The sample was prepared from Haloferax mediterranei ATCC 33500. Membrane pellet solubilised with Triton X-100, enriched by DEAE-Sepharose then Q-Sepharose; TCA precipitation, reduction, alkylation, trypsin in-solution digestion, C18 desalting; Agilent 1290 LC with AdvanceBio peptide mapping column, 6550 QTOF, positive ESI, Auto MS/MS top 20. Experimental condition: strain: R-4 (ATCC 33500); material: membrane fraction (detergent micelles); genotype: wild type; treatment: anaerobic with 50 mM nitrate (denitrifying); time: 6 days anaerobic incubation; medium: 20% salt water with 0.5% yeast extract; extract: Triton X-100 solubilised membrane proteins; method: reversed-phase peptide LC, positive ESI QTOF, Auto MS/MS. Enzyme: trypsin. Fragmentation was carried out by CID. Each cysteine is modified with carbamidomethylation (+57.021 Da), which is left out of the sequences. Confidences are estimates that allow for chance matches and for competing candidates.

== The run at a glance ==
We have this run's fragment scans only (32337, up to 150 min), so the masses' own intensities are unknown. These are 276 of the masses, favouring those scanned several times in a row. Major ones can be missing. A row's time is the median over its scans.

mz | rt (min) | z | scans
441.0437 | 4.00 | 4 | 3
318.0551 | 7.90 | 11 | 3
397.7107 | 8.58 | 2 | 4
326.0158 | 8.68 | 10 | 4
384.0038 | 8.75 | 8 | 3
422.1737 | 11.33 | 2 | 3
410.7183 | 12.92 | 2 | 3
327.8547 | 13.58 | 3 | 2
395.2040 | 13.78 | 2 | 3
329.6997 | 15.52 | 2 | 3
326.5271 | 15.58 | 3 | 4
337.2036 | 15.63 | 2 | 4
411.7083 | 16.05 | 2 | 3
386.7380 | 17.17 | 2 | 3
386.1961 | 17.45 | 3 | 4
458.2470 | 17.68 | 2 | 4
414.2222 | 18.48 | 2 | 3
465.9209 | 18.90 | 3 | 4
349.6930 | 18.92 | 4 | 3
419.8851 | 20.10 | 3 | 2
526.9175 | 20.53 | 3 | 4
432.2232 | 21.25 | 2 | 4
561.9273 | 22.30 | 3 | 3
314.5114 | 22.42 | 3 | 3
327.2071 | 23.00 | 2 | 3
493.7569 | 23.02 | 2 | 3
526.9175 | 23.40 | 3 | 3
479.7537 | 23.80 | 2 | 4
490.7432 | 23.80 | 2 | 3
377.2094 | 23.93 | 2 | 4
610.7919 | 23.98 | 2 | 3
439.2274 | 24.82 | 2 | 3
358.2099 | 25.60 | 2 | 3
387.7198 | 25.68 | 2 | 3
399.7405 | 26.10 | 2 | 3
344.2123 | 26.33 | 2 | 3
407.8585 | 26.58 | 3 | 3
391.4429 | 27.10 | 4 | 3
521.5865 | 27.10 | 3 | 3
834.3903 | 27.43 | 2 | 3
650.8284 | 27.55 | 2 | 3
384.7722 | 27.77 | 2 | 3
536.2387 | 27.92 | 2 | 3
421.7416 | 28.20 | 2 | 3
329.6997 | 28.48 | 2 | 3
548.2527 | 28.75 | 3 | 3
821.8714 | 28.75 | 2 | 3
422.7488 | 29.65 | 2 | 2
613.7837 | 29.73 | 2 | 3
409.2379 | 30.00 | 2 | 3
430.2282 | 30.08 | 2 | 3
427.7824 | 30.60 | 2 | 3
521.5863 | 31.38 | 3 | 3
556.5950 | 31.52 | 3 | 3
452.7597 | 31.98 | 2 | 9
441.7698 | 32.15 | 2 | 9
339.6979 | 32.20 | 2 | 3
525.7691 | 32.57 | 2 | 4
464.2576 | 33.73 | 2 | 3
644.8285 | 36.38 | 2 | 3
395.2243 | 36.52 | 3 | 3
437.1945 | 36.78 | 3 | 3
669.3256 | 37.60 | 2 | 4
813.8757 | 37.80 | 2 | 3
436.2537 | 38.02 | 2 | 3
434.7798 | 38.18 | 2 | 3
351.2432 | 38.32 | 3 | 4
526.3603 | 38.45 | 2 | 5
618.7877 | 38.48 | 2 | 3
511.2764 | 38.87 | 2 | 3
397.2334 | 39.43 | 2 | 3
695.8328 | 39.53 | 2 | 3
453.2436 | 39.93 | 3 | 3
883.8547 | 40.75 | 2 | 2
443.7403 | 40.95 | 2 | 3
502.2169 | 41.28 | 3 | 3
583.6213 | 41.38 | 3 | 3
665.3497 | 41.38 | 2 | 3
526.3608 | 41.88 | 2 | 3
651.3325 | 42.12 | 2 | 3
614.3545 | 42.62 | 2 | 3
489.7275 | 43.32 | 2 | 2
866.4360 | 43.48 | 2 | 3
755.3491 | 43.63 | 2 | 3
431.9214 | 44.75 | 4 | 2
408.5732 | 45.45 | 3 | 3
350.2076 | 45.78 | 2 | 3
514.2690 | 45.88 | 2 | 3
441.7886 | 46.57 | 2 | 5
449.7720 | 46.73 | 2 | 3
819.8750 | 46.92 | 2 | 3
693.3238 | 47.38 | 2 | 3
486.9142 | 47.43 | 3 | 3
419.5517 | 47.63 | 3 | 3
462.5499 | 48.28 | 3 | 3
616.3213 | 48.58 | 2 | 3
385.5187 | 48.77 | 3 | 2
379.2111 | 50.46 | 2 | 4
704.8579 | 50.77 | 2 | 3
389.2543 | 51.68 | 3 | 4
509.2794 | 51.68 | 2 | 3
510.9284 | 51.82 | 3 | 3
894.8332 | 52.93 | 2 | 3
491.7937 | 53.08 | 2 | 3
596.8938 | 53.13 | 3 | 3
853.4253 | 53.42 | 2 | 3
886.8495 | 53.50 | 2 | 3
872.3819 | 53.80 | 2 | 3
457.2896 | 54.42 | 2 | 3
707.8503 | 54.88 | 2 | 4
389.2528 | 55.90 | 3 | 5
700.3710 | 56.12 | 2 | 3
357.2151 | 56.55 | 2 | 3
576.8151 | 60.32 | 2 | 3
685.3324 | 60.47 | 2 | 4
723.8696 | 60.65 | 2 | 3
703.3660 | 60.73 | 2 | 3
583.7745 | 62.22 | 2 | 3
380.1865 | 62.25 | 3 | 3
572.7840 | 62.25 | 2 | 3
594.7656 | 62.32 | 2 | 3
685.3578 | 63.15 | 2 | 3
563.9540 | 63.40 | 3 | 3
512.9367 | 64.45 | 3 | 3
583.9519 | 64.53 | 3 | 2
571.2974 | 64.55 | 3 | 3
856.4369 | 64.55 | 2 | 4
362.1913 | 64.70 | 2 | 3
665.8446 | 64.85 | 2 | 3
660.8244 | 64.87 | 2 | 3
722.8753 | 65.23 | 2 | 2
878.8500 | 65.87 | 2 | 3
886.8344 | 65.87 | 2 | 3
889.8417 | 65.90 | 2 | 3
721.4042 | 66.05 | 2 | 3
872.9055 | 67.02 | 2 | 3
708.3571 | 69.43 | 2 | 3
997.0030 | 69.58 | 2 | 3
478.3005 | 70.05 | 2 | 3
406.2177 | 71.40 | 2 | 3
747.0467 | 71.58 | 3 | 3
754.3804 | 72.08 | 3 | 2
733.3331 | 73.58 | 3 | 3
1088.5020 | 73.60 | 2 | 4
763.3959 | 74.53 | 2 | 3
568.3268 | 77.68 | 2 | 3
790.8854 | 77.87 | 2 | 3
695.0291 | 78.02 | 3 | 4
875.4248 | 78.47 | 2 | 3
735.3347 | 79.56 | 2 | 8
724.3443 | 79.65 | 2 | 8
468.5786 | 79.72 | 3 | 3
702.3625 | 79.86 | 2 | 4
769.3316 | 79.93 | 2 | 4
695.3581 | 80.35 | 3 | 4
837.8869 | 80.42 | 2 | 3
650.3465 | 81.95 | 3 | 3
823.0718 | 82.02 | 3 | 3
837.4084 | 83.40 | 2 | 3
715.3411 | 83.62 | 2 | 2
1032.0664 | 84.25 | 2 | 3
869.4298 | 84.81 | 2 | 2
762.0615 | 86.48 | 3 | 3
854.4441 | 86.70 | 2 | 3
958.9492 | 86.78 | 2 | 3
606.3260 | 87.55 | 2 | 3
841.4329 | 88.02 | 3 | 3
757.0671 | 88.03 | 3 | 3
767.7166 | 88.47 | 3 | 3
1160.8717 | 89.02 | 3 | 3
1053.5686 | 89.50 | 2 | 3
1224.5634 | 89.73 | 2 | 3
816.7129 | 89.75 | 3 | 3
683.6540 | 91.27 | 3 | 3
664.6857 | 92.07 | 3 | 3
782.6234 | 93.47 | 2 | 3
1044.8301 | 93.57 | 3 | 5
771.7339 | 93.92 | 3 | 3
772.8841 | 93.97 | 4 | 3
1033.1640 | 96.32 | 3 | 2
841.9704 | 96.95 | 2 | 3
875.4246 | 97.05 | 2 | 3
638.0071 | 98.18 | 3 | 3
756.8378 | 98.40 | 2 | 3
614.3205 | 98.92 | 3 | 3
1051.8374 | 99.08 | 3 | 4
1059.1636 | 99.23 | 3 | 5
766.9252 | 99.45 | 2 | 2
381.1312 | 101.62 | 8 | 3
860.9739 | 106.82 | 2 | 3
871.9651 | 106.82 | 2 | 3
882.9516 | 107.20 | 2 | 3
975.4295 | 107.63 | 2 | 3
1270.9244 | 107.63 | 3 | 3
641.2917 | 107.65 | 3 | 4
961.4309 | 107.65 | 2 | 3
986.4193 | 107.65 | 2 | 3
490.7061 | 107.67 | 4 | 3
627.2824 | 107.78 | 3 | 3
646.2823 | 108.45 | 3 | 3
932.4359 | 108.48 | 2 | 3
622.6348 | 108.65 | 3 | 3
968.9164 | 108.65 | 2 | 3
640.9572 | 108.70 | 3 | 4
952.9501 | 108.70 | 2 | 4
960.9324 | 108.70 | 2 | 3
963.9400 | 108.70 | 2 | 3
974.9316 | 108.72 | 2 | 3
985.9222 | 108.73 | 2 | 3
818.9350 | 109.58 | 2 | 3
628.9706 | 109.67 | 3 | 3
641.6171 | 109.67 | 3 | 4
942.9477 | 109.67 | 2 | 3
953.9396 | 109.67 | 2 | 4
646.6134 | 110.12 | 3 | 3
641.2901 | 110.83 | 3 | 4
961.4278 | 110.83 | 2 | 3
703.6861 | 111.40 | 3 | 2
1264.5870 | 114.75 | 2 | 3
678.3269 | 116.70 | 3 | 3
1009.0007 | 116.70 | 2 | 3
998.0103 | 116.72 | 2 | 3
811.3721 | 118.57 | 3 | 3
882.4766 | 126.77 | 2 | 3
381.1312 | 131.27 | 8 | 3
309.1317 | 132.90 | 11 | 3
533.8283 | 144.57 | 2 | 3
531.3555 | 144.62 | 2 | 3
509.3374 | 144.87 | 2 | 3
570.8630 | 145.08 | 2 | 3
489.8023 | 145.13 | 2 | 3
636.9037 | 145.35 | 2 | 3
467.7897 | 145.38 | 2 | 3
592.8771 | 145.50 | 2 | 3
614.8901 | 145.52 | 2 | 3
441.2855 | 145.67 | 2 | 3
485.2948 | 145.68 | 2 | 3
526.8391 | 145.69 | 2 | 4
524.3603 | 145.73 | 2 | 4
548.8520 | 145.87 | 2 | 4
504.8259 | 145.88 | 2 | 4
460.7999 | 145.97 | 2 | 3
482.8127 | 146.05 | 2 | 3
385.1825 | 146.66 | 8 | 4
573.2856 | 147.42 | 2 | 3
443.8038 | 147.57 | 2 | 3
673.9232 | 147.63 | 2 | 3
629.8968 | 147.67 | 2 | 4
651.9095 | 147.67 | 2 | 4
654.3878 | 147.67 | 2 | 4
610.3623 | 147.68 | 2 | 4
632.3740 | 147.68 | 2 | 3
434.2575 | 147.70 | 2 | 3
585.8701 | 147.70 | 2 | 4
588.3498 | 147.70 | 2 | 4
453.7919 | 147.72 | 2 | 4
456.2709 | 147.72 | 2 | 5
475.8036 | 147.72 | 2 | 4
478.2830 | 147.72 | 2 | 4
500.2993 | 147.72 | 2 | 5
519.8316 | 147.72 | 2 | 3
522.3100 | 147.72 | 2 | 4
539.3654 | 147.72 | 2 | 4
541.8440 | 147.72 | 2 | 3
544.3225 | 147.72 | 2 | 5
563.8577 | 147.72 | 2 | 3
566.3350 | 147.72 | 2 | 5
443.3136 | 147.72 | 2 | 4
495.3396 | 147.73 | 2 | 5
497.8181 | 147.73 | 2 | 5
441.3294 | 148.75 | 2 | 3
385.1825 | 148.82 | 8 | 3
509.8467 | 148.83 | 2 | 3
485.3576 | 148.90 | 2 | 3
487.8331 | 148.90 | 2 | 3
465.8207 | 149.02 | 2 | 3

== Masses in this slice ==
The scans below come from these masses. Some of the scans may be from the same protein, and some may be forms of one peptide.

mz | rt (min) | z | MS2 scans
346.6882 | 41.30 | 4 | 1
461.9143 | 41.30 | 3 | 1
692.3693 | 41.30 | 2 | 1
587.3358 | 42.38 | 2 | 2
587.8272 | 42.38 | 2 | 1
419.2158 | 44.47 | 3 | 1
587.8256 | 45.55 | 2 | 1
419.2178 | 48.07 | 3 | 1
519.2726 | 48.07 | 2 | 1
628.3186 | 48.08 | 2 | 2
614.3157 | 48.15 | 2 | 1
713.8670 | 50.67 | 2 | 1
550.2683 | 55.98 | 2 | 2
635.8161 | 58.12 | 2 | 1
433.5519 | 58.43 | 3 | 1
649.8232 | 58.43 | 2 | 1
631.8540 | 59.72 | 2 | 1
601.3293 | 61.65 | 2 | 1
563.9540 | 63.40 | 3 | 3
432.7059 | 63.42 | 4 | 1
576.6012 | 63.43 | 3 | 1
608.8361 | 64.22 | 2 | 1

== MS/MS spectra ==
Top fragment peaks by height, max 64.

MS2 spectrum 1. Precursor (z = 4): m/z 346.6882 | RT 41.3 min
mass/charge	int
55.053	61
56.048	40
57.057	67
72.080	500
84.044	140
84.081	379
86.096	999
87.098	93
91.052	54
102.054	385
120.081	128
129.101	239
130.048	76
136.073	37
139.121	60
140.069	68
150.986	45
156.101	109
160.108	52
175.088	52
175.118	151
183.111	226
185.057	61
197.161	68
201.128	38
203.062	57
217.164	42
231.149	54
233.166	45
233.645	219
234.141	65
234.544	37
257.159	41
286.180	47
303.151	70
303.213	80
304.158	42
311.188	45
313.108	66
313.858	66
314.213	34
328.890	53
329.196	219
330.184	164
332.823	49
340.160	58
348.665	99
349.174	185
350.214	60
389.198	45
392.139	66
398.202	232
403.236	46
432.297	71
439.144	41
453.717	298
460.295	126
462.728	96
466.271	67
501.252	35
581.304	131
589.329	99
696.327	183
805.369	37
What it could be:
1. KAFLEVDDYKR: near certain, 99%
Explained peaks:
y1 175.12
y2 303.21
y3 466.27
y3 2+ 233.65
y4 581.30
y5 696.33
y5 2+ 348.67
y6 2+ 398.20
y7 2+ 462.73
b4 460.30
b5 589.33
y5-NH3 2+ 340.16
y6-H2O 2+ 389.20
y7-H2O 2+ 453.72
b2-NH3 183.11
b3-H2O 329.20
b3-NH3 330.18
a4 432.30
V immonium 72.08
E-H2O immonium 84.04
K-NH3 immonium 84.08
L/I immonium 86.10
E immonium 102.05
F immonium 120.08
Y immonium 136.07
L/I immonium isotope 87.10

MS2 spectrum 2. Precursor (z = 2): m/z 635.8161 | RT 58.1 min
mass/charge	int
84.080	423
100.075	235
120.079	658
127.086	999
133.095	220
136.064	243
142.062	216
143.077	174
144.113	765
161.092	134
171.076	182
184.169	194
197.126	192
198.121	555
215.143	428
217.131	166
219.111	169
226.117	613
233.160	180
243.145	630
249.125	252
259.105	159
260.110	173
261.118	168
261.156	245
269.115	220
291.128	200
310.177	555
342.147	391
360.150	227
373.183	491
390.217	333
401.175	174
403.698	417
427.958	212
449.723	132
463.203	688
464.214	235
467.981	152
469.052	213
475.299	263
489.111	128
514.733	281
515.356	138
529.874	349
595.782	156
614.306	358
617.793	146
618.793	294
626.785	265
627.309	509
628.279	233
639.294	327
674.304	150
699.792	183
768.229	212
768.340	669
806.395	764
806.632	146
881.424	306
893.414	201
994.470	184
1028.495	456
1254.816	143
What it could be:
1. K(carb)AFLEVDDYK: very likely, 90%
Explained peaks:
y2 310.18
y5 639.29
y6 768.34
y7 881.42
y8 1028.50
b2 243.15
b3 390.22
b2-NH3 226.12
b3-NH3 373.18
a1 144.11
p-NH3 2+ 627.31
K-NH3 immonium 84.08
F immonium 120.08

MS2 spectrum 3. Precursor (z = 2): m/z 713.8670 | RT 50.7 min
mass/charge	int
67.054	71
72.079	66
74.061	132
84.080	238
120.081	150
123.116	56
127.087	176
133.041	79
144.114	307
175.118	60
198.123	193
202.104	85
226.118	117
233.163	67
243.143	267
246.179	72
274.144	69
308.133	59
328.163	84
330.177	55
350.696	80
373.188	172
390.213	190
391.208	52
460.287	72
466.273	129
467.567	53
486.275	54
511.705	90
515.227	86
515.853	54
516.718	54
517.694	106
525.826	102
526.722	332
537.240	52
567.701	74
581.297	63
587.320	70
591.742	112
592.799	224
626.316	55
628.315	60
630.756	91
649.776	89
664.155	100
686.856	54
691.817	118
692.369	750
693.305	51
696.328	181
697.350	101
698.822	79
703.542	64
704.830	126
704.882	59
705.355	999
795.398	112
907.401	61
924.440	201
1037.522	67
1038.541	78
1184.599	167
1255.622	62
Compared with scan 1, the neutral mass is about 43.00 Da heavier. Shared peaks include that scan's y1, y3, y4 and y5.
What it could be:
1. K(carb)AFLEVDDYKR: likely, 65%
2. (carb)-KAFLEVDDYKR: long shot, 20%
Explained peaks (first sequence):
y1 175.12
y3 466.27
y4 581.30
y5 696.33
y6 795.40
y7 924.44
y8 1037.52
y9 1184.60
y9 2+ 592.80
y10 1255.62
y10 2+ 628.32
b2 243.14
b3 390.21
y7-NH3 907.40
b2-NH3 226.12
b3-NH3 373.19
b4-NH3 486.28
a1 144.11
p-NH3 2+ 705.36
V immonium 72.08
K-NH3 immonium 84.08
F immonium 120.08

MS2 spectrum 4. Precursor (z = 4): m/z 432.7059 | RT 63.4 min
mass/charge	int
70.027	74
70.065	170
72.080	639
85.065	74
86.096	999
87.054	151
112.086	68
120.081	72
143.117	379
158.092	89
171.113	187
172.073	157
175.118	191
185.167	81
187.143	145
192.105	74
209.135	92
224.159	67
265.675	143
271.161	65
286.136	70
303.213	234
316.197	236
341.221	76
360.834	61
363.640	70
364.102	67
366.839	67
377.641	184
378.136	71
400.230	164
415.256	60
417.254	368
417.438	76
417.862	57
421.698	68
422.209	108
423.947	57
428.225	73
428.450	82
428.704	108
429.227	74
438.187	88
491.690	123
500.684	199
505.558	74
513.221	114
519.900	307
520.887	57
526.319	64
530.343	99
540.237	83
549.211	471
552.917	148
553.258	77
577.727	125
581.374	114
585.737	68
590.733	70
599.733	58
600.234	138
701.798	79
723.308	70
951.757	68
What it could be:
1. AVLGDMELDDTLNKR + a calcium ion in place of two protons (+37.947 Da) (site open): very likely, 90%
Explained peaks:
y1 175.12
y2 303.21
y3 417.25
y3 2+ 209.14
y4 530.34
y4 2+ 265.68
y5 2+ 316.20
y13 3+ 519.90
y14 3+ 552.92
b2 171.11
b4 341.22
y1-NH3 158.09
y3-NH3 400.23
a2 143.12
p-NH3 4+ 428.45
V immonium 72.08
L/I immonium 86.10
N immonium 87.05
R-NH3 immonium 112.09
p-NH3 4+ isotope 428.70

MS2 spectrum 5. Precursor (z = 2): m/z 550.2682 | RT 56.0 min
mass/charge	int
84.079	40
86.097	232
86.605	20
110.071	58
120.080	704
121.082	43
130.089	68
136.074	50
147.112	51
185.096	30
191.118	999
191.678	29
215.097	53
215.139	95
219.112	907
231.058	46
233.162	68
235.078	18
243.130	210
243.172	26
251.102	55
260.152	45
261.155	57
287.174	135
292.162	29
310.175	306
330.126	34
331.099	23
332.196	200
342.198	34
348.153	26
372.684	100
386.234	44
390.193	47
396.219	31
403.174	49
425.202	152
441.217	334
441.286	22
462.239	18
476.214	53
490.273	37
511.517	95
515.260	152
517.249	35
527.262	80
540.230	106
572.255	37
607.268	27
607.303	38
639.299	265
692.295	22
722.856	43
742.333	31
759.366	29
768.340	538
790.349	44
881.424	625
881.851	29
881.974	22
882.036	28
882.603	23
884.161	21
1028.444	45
Relative to scan 2, the neutral mass is about 171.10 Da lighter. Recurring here: scan 2's y2, y5, y6 and y7.
What it could be:
1. AFLEVDDYK: near certain, 99%
Explained peaks:
y1 147.11
y2 310.18
y3 425.20
y4 540.23
y5 639.30
y6 768.34
y7 881.42
y7 2+ 441.22
b2 219.11
b3 332.20
y1-NH3 130.09
a2 191.12
L/I immonium 86.10
F immonium 120.08
Y immonium 136.07
F immonium isotope 121.08

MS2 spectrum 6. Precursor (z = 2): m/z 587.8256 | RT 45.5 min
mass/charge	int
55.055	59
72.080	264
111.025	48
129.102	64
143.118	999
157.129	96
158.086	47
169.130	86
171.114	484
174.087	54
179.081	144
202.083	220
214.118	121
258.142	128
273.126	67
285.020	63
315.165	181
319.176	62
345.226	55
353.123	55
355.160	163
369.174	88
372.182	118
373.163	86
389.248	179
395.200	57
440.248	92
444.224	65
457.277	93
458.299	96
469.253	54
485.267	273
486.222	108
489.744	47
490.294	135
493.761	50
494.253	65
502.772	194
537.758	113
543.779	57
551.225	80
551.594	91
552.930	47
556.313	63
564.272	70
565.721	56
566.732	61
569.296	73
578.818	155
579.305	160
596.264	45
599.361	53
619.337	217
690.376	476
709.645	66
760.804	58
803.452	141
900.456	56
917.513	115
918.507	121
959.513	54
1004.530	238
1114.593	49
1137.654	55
What it could be:
1. AVSNLAQ(deam)TTLR: near certain, 99%
Explained peaks:
y3 389.25
y4 490.29
y5 619.34
y6 690.38
y7 803.45
y8 917.51
y9 1004.53
y9 2+ 502.77
b2 171.11
b3 258.14
b4 372.18
b5 485.27
b6 556.31
y8-NH3 900.46
y9-H2O 2+ 493.76
y9-NH3 2+ 494.25
y10-NH3 2+ 543.78
b4-NH3 355.16
a2 143.12
a5 457.28
p-H2O 2+ 578.82
p-NH3 2+ 579.31
internal SN-CO 174.09
internal SN 202.08
internal SNL 315.17
V immonium 72.08

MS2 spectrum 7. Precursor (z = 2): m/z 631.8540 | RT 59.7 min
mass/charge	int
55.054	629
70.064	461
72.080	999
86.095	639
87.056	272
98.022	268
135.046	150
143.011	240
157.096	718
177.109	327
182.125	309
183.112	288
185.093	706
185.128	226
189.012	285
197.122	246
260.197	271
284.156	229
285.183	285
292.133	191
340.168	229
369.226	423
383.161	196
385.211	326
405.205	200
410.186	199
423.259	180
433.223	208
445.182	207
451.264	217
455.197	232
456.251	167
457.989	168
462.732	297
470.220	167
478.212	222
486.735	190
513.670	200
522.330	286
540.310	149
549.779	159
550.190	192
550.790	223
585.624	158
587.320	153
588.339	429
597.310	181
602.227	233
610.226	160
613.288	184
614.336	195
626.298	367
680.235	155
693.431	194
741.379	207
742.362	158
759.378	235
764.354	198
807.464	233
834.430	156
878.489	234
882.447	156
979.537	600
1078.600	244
What it could be:
1. SPVTADAVVYIK: near certain, 99%
Explained peaks:
y2 260.20
y3 423.26
y4 522.33
y7 807.46
y8 878.49
y9 979.54
y10 1078.60
y11 2+ 588.34
b2 185.09
b3 284.16
b4 385.21
b5 456.25
b8 741.38
a2 157.10
P immonium 70.06
V immonium 72.08
L/I immonium 86.10

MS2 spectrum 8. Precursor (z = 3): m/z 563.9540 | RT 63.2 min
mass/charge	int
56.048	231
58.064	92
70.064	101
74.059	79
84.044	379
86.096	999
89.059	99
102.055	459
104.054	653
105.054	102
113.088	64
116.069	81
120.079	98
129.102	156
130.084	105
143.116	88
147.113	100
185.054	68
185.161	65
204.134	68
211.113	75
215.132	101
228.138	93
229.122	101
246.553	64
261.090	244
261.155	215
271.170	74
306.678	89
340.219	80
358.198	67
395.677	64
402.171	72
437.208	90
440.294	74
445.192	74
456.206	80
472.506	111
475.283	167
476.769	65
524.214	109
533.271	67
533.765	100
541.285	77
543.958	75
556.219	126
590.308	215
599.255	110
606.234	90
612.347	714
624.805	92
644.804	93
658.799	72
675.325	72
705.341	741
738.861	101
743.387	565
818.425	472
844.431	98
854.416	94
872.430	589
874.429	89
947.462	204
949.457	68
What it could be:
1. RAVLGDMELDDTLNK: near certain, 99%
Explained peaks:
y1 147.11
y1 2+ 74.06
y2 261.16
y4 475.28
y5 590.31
y6 705.34
y7 818.43
y8 947.46
b4 440.29
b6 612.35
b6 2+ 306.68
b7 743.39
b8 872.43
b12 2+ 658.80
y1-H2O 129.10
y1-NH3 130.08
b8-H2O 854.42
a8 844.43
internal ME 261.09
internal LDDT 445.19
E-H2O immonium 84.04
L/I immonium 86.10
E immonium 102.06
M immonium 104.05

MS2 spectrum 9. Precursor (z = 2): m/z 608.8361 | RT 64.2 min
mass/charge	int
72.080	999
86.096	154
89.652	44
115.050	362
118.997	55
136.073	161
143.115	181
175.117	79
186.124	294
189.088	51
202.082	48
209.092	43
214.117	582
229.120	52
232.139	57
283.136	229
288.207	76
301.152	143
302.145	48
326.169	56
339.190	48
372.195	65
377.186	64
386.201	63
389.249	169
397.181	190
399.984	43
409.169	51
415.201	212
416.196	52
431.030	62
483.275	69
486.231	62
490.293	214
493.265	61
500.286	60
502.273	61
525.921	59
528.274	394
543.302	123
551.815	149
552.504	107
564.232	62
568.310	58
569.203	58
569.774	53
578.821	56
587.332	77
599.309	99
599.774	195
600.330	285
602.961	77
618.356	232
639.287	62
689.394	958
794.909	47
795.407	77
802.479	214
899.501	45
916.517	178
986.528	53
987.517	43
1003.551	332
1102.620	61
What it could be:
1. (carb)-AVSNLAQTTLR: very likely, 90%
Explained peaks:
y1 175.12
y2 288.21
y3 389.25
y4 490.29
y5 618.36
y6 689.39
y7 802.48
y8 916.52
y9 1003.55
y9 2+ 502.27
y10 1102.62
y10 2+ 551.82
b1 115.05
b2 214.12
b3 301.15
b4 415.20
b5 528.27
b6 599.31
y8-NH3 899.50
y9-NH3 986.53
y10-NH3 2+ 543.30
b3-H2O 283.14
b4-H2O 397.18
a2 186.12
p-NH3 2+ 600.33
internal SN 202.08
internal SNLA 386.20
V immonium 72.08
L/I immonium 86.10

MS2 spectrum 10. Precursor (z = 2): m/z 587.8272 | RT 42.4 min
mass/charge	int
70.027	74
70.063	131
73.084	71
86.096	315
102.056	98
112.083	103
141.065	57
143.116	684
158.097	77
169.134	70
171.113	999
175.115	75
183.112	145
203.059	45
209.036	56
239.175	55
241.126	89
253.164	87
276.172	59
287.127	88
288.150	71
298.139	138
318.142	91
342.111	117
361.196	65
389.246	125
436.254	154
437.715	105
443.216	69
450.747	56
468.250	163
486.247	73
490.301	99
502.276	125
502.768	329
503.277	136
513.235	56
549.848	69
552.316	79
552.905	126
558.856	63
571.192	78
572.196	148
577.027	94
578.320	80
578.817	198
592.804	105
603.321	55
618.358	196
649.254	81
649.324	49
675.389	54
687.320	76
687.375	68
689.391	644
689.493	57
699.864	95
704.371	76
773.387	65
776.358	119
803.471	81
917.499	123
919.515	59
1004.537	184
The same precursor as scan 6, but 3 min earlier. A modification may sit on another residue here, which would move the fragments between the two sites. Recurring here: scan 6's b2, y3, y4, y8, y9 and y9 2+.
What it could be:
1. AVSN(deam)LAQTTLR: very likely, 85%
Explained peaks:
y3 389.25
y4 490.30
y5 618.36
y6 689.39
y8 917.50
y9 1004.54
y9 2+ 502.77
y10 2+ 552.32
b2 171.11
b5 486.25
y8-NH3 2+ 450.75
b5-H2O 468.25
a2 143.12
p-H2O 2+ 578.82
L/I immonium 86.10

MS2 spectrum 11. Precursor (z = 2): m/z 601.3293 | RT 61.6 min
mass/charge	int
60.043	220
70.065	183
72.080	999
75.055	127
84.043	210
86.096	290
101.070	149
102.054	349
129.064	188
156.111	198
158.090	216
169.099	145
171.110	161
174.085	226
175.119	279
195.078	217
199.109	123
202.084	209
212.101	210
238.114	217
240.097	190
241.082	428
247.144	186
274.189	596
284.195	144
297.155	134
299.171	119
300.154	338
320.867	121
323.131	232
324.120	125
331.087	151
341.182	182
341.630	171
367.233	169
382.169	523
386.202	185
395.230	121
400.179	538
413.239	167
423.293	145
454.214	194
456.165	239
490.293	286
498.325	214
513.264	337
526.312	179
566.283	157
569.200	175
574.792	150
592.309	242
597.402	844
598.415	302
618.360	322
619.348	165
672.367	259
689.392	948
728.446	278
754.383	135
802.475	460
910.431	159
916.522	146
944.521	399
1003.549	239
Relative to scan 9, the neutral mass is about 15.01 Da lighter. The peaks in common include that scan's y1, y4, y5, y6, y7, y8 and y9. Moved by the same mass: scan 9's b2 to 199.11, b4 to 400.18, b5 to 513.26.
What it could be:
1. (fo)-AVSNLAQTTLR: very likely, 90%
Explained peaks:
y1 175.12
y4 490.29
y5 618.36
y6 689.39
y7 802.48
y8 916.52
y9 1003.55
b2 199.11
b4 400.18
b5 513.26
y1-NH3 158.09
y6-NH3 672.37
b4-H2O 382.17
b6-H2O 566.28
a2 171.11
internal NLA 299.17
internal SNLA 386.20
V immonium 72.08
Q-NH3 immonium 84.04
L/I immonium 86.10
Q immonium 101.07

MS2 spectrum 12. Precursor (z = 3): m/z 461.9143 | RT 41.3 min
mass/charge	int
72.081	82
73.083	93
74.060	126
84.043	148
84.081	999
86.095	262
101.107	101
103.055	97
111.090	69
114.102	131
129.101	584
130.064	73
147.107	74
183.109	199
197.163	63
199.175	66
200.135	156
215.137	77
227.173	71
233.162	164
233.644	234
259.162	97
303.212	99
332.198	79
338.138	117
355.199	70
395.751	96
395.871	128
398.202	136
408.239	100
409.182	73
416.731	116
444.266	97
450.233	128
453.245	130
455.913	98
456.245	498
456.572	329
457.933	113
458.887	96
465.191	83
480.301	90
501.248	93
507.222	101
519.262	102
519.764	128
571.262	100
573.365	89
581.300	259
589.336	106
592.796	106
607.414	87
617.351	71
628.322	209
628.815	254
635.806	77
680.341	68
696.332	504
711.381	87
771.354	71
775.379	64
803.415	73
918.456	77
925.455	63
The same neutral mass as scan 1, in a different charge state and at about the same time. The peaks in common include that scan's b5, y2, y3 2+, y4, y5 and y6 2+.
What it could be:
1. KAFLEVDDYKR: near certain, 99%
Explained peaks:
y2 303.21
y3 2+ 233.64
y4 581.30
y5 696.33
y6 2+ 398.20
y8 2+ 519.26
y9 2+ 592.80
y10 2+ 628.32
b5 589.34
b7 803.42
b8 918.46
b2-NH3 183.11
a1 101.11
p-H2O 3+ 455.91
p-NH3 3+ 456.25
internal AFL 332.20
V immonium 72.08
E-H2O immonium 84.04
K-NH3 immonium 84.08
L/I immonium 86.10
y8 2+ isotope 519.76

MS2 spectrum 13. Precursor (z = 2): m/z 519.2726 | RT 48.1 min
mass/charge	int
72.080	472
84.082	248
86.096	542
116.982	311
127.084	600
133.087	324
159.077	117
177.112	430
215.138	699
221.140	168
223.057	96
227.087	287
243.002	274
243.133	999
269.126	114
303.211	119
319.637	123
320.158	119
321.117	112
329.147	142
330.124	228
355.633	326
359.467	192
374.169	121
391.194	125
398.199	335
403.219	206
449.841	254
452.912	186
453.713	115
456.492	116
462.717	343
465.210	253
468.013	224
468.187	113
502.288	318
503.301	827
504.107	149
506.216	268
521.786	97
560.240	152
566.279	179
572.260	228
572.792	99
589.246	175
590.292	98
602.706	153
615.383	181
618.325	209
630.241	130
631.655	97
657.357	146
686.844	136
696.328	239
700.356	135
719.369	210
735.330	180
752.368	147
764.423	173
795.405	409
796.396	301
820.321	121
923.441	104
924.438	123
Relative to scan 12, this peptide measures about 346.19 Da lighter. The peaks in common include scan 12's y2, y5 and y6 2+. Shifted by that mass: that scan's b8 to 572.26 (b5 here).
What it could be:
1. LEVDDYKR: very likely, 90%
Explained peaks:
y2 303.21
y5 696.33
y6 795.41
y6 2+ 398.20
y7 924.44
y7 2+ 462.72
b2 243.13
b5 572.26
b6 735.33
y7-H2O 2+ 453.71
a2 215.14
V immonium 72.08
K-NH3 immonium 84.08
L/I immonium 86.10

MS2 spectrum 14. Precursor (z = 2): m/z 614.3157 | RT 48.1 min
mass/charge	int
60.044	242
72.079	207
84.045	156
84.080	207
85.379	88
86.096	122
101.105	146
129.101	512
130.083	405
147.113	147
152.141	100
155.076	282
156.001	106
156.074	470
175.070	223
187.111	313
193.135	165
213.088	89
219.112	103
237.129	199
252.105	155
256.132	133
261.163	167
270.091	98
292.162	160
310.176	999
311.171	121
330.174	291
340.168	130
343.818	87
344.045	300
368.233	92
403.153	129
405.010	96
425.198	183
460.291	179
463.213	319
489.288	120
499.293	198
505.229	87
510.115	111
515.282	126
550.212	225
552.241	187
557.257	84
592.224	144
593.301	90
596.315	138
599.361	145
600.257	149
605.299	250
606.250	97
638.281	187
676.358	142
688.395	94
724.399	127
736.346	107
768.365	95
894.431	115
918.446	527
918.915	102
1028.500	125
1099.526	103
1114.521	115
Relative to scan 5, this peptide measures about 128.10 Da heavier. Recurring here: scan 5's y1, y2 and y3. Moved by the same mass: that scan's b3 to 460.29 (b4 here).
What it could be:
1. KAFLEVDDYK: near certain, 99%
Explained peaks:
y1 147.11
y2 310.18
y3 425.20
y8 1028.50
y9 1099.53
b4 460.29
b6 688.40
b8 918.45
y1-H2O 129.10
y2-H2O 292.16
V immonium 72.08
E-H2O immonium 84.05
K-NH3 immonium 84.08
L/I immonium 86.10

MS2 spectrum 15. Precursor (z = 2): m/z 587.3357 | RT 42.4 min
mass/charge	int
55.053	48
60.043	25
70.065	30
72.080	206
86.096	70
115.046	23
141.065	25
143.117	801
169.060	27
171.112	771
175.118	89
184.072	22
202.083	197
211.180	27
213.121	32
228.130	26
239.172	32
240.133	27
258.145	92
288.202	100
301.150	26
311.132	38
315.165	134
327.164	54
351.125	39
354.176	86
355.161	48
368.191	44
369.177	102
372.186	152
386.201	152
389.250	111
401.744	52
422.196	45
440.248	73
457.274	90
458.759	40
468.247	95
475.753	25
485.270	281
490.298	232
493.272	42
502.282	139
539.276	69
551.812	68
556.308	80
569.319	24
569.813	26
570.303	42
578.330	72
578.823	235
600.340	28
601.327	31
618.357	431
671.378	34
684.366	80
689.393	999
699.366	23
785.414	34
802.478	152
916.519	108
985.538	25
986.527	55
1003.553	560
Compared with scan 6, the neutral mass is about 0.98 Da lighter. Recurring here: that scan's b2, b3, b4, b5, b6, y3 and y4. Shifted by that mass: scan 6's y5 to 618.36, y6 to 689.39, y7 to 802.48, y8 to 916.52, y9 to 1003.55.
What it could be:
1. AVSNLAQTTLR: near certain, 99%
Explained peaks:
y1 175.12
y2 288.20
y3 389.25
y4 490.30
y5 618.36
y6 689.39
y7 802.48
y7 2+ 401.74
y8 916.52
y8 2+ 458.76
y9 1003.55
y9 2+ 502.28
y10 2+ 551.81
b2 171.11
b3 258.15
b4 372.19
b5 485.27
b6 556.31
b7 684.37
b8 785.41
y5-H2O 600.34
y5-NH3 601.33
y6-H2O 671.38
y9-H2O 985.54
y9-NH3 986.53
y9-H2O 2+ 493.27
b3-H2O 240.13
b4-H2O 354.18
b4-NH3 355.16
b5-NH3 468.25
b6-NH3 539.28
a2 143.12
a5 457.27
p-H2O 2+ 578.33
p-NH3 2+ 578.82
internal SN-H2O 184.07
internal SN 202.08
internal VSN 301.15
internal SNL 315.17
internal SNLA 386.20
V immonium 72.08
L/I immonium 86.10

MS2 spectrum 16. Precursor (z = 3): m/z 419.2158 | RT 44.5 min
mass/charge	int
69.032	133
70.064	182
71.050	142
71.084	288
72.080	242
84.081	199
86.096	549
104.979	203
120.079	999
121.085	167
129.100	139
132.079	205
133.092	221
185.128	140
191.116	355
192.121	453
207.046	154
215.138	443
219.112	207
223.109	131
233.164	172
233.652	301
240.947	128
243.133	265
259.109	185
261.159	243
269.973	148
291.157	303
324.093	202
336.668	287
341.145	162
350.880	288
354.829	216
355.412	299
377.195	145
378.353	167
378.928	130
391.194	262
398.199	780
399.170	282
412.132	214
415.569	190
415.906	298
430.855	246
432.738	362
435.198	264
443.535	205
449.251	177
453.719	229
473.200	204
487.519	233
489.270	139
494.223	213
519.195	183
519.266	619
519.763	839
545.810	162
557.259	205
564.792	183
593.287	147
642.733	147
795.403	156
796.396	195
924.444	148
Compared with scan 5, the neutral mass is about 156.10 Da heavier. The peaks in common include that scan's b2. Moved by the same mass, divided by the ion's charge: that scan's y5 to 795.40 (y6 here), y6 to 924.44 (y7 here), y7 2+ to 519.27 (y8 2+ here).
What it could be:
1. AFLEVDDYKR: very likely, 90%
Explained peaks:
y4 2+ 291.16
y6 795.40
y6 2+ 398.20
y7 924.44
y8 2+ 519.27
b2 219.11
y3-NH3 449.25
y7-H2O 2+ 453.72
a2 191.12
internal FLEV 489.27
V immonium 72.08
K-NH3 immonium 84.08
L/I immonium 86.10
F immonium 120.08

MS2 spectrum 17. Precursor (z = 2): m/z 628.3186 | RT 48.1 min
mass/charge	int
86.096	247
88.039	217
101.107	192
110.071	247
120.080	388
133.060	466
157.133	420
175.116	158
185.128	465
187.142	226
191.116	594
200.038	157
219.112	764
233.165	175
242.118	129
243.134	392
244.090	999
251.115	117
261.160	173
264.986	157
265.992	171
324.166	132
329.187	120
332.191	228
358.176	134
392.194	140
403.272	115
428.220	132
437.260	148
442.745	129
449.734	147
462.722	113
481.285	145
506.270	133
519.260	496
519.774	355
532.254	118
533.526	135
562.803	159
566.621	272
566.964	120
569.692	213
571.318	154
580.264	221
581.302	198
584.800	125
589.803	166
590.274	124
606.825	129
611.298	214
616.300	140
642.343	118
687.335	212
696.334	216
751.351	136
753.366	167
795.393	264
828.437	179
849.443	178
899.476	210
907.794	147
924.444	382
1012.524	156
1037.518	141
The same neutral mass as scan 16, in a different charge state, but 4 min later. Recurring here: scan 16's b2, y6, y7 and y8 2+.
What it could be:
1. AFLEVDDYKR: near certain, 99%
Explained peaks:
y1 175.12
y4 581.30
y5 696.33
y6 795.39
y7 924.44
y7 2+ 462.72
y8 1037.52
y8 2+ 519.26
b2 219.11
b3 332.19
b9-H2O 2+ 532.25
a2 191.12
L/I immonium 86.10
D immonium 88.04
K immonium 101.11
F immonium 120.08

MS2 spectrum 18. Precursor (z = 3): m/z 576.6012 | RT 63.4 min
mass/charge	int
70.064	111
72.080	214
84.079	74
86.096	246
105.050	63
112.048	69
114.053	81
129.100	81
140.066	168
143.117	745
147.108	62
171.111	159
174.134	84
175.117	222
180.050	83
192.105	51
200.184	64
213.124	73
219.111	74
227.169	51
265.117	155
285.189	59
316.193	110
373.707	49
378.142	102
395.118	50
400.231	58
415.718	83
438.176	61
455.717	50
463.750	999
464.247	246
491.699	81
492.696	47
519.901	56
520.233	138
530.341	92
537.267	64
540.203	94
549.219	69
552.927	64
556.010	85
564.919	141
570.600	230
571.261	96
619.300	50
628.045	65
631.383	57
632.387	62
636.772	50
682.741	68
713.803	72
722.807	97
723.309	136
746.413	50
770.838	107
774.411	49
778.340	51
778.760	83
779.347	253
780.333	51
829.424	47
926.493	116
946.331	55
The same neutral mass as scan 4, in a different charge state and at about the same time. A modification may sit on another residue here, which would move the fragments between the two sites. Recurring here: that scan's b2, y1, y4, y5 2+ and y13 3+.
What it could be:
1. AVLGDMELDDTLNKR + a calcium ion in place of two protons (+37.947 Da) (site open): very likely, 90%
Explained peaks:
y1 175.12
y4 530.34
y5 631.38
y5 2+ 316.19
y6 746.41
y6 2+ 373.71
y9 2+ 571.26
y10 2+ 636.77
y12 2+ 722.81
y13 2+ 779.35
y13 3+ 519.90
b2 171.11
y3-NH3 400.23
y12-H2O 2+ 713.80
y13-NH3 2+ 770.84
a2 143.12
p-H2O 3+ 570.60
V immonium 72.08
K-NH3 immonium 84.08
L/I immonium 86.10
y12 2+ isotope 723.31

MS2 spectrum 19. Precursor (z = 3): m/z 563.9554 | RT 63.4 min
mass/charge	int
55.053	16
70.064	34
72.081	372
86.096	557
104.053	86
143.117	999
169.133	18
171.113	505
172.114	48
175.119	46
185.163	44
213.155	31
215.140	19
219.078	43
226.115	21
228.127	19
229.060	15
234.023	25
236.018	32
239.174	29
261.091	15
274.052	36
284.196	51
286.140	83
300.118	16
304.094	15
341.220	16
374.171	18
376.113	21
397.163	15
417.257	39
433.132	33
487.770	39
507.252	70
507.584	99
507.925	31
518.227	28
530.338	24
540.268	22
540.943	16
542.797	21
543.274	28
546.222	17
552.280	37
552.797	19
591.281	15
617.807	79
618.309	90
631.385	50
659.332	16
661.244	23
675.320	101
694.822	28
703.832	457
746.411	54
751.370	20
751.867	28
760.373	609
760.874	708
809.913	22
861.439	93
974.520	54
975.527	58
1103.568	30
Against scan 18, the neutral mass is about 37.94 Da lighter. Recurring here: that scan's b2, y1, y4, y5 and y6. Moved by the same mass, divided by the ion's charge: scan 18's y9 2+ to 552.28, y10 2+ to 617.81, y12 2+ to 703.83, y13 2+ to 760.37, y13 3+ to 507.25.
What it could be:
1. AVLGDMELDDTLNKR: near certain, 99%
Explained peaks:
y1 175.12
y3 417.26
y4 530.34
y5 631.39
y6 746.41
y7 861.44
y8 974.52
y8 2+ 487.77
y9 1103.57
y9 2+ 552.28
y10 2+ 617.81
y11 2+ 675.32
y12 2+ 703.83
y13 2+ 760.37
y13 3+ 507.25
y14 2+ 809.91
b2 171.11
b3 284.20
b4 341.22
y9-H2O 2+ 543.27
y12-H2O 2+ 694.82
y13-H2O 2+ 751.37
y13-NH3 2+ 751.87
a2 143.12
internal TL 215.14
internal ME 261.09
internal LGD 286.14
internal GDM 304.09
internal MEL 374.17
V immonium 72.08
L/I immonium 86.10
M immonium 104.05
y13 3+ isotope 507.58
y10 2+ isotope 618.31
y13 2+ isotope 760.87
y8 isotope 975.53

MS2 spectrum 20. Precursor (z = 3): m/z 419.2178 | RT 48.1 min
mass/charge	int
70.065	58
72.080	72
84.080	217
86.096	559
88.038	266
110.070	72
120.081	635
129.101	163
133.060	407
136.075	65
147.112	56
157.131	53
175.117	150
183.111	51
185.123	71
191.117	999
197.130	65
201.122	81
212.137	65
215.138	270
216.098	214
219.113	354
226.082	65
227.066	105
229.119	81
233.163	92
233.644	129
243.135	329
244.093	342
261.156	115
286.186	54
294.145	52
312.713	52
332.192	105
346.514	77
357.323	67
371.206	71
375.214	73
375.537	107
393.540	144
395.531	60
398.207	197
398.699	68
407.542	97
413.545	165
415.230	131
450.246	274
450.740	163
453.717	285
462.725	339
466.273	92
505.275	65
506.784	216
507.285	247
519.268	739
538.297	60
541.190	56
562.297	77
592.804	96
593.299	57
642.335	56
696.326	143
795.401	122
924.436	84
Same precursor as scan 16, but 4 min later. Recurring here: that scan's b2, y6, y6 2+, y7 and y8 2+.
What it could be:
1. AFLEVDDYKR: near certain, 99%
Explained peaks:
y1 175.12
y3 466.27
y3 2+ 233.64
y5 696.33
y6 795.40
y6 2+ 398.21
y7 924.44
y7 2+ 462.73
y8 2+ 519.27
y8 3+ 346.51
y9 2+ 592.80
b2 219.11
b3 332.19
y2-NH3 286.19
y7-H2O 2+ 453.72
a2 191.12
p-NH3 3+ 413.55
internal EV-CO 201.12
internal LE-CO 215.14
internal EV 229.12
internal LE 243.14
V immonium 72.08
K-NH3 immonium 84.08
L/I immonium 86.10
D immonium 88.04
F immonium 120.08
Y immonium 136.08

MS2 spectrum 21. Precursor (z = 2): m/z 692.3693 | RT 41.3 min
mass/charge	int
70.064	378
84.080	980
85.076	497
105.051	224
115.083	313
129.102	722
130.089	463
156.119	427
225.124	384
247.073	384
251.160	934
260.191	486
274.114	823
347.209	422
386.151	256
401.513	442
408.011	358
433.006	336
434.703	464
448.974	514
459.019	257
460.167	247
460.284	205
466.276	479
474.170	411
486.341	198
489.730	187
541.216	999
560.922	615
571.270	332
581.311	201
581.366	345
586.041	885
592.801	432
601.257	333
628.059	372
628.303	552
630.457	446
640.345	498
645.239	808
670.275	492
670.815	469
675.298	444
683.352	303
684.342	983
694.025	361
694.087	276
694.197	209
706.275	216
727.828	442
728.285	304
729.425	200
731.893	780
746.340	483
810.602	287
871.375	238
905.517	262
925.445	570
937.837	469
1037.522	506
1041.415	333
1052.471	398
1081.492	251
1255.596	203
Same neutral mass as scan 1, in a different charge state and at about the same time. The peaks in common include that scan's b4, y3 and y4.
What it could be:
1. KAFLEVDDYKR: very likely, 90%
Explained peaks:
y3 466.28
y4 581.31
y8 1037.52
y9 2+ 592.80
b3 347.21
b4 460.28
p-H2O 2+ 683.35
K-NH3 immonium 84.08

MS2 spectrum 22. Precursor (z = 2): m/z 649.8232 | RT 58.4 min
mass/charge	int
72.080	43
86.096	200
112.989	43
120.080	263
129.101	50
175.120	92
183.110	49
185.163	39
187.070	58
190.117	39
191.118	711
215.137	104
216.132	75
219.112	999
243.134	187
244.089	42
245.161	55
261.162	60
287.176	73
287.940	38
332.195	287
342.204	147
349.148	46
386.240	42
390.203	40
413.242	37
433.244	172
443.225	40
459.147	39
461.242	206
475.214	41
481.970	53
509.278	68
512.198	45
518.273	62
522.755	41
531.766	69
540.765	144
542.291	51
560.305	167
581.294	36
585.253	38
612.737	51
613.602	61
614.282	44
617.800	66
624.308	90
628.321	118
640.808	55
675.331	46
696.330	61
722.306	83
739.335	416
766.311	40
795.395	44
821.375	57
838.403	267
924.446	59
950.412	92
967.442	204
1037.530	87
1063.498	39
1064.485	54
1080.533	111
Against scan 20, the neutral mass is about 43.00 Da heavier. Recurring here: scan 20's b2, b3 and y1. Shifted by that mass, divided by the ion's charge: scan 20's y3 to 509.28, y5 to 739.34, y6 to 838.40, y7 to 967.44, y8 2+ to 540.77.
What it could be:
1. AFLEVDDYK(carb)R: very likely, 85%
Explained peaks:
y1 175.12
y3 509.28
y4 624.31
y5 739.34
y6 838.40
y7 967.44
y8 1080.53
y8 2+ 540.77
b2 219.11
b3 332.20
b4 461.24
b5 560.31
b6 675.33
y5-NH3 722.31
y6-NH3 821.38
y7-NH3 950.41
y7-H2O 2+ 475.21
y8-NH3 1063.50
y8-H2O 2+ 531.77
b4-H2O 443.23
b5-H2O 542.29
a2 191.12
a4 433.24
p-H2O 2+ 640.81
internal LE-CO 215.14
internal LE 243.13
internal FLE 390.20
V immonium 72.08
L/I immonium 86.10
F immonium 120.08

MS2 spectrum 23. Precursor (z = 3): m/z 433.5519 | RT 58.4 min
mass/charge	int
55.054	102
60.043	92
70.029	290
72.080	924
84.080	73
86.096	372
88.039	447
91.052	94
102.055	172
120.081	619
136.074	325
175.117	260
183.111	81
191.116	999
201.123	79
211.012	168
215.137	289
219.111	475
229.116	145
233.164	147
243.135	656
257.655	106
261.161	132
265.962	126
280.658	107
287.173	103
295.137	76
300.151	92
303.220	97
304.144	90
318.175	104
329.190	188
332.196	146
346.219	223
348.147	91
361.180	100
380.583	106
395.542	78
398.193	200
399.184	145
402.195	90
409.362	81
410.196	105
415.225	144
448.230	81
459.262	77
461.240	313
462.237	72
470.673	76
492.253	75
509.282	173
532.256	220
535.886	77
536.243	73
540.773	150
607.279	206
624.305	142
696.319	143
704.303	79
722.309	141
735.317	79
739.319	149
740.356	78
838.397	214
Same neutral mass as scan 22, at another charge and at about the same time. The peaks in common include that scan's b2, b3, b4, y1, y3, y4, y6 and y8 2+.
What it could be:
1. AFLEVDDYK(carb)R: very likely, 90%
Explained peaks:
y1 175.12
y2 346.22
y3 509.28
y4 624.31
y6 838.40
y8 2+ 540.77
b2 219.11
b3 332.20
b4 461.24
y2-NH3 329.19
y3-NH3 492.25
y4-NH3 607.28
y4-NH3 2+ 304.14
y5-NH3 722.31
y8-NH3 2+ 532.26
a2 191.12
internal EV-CO 201.12
internal LE-CO 215.14
internal EV 229.12
internal FL-CO 233.16
internal LE 243.14
internal FL 261.16
V immonium 72.08
L/I immonium 86.10
D immonium 88.04
E immonium 102.06
F immonium 120.08
Y immonium 136.07

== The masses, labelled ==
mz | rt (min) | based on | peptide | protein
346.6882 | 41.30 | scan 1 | KAFLEVDDYKR | hflC
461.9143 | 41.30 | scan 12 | KAFLEVDDYKR | hflC
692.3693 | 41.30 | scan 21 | KAFLEVDDYKR | hflC
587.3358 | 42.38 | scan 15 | AVSNLAQTTLR | hflC
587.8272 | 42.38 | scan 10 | AVSN(deam)LAQTTLR | hflC
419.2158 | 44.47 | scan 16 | AFLEVDDYKR | hflC
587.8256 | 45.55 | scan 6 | AVSNLAQ(deam)TTLR | hflC
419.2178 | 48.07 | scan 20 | AFLEVDDYKR | hflC
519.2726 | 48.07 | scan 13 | LEVDDYKR | hflC
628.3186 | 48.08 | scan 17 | AFLEVDDYKR | hflC
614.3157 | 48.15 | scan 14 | KAFLEVDDYK | hflC
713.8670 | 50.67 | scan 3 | K(carb)AFLEVDDYKR (site uncertain) | hflC
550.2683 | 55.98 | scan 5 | AFLEVDDYK | hflC
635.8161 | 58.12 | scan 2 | K(carb)AFLEVDDYK | hflC
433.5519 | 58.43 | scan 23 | AFLEVDDYK(carb)R | hflC
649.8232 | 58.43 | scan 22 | AFLEVDDYK(carb)R | hflC
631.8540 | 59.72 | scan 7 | SPVTADAVVYIK | hflC
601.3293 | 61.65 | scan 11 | (fo)-AVSNLAQTTLR | hflC
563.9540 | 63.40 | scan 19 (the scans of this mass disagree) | AVLGDMELDDTLNKR | hflC
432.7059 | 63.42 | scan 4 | AVLGDMELDDTLNKR, carrying a calcium ion in place of two protons (+37.947 Da) at an undetermined site | hflC
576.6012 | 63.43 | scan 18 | AVLGDMELDDTLNKR, carrying a calcium ion in place of two protons (+37.947 Da) at an undetermined site | hflC
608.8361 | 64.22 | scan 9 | (carb)-AVSNLAQTTLR | hflC

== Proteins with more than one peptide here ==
- Scans 1, 2, 3, 4, 5, 6, 7, 8, 9, 10, 11, 12, 13, 14, 15, 16, 17, 18, 19, 20, 21, 22 and 23: 9 peptides of Phosphoesterase (hflC, I3R2N0). These scans cover residues 91-102 and 108-144 of its 426 residues.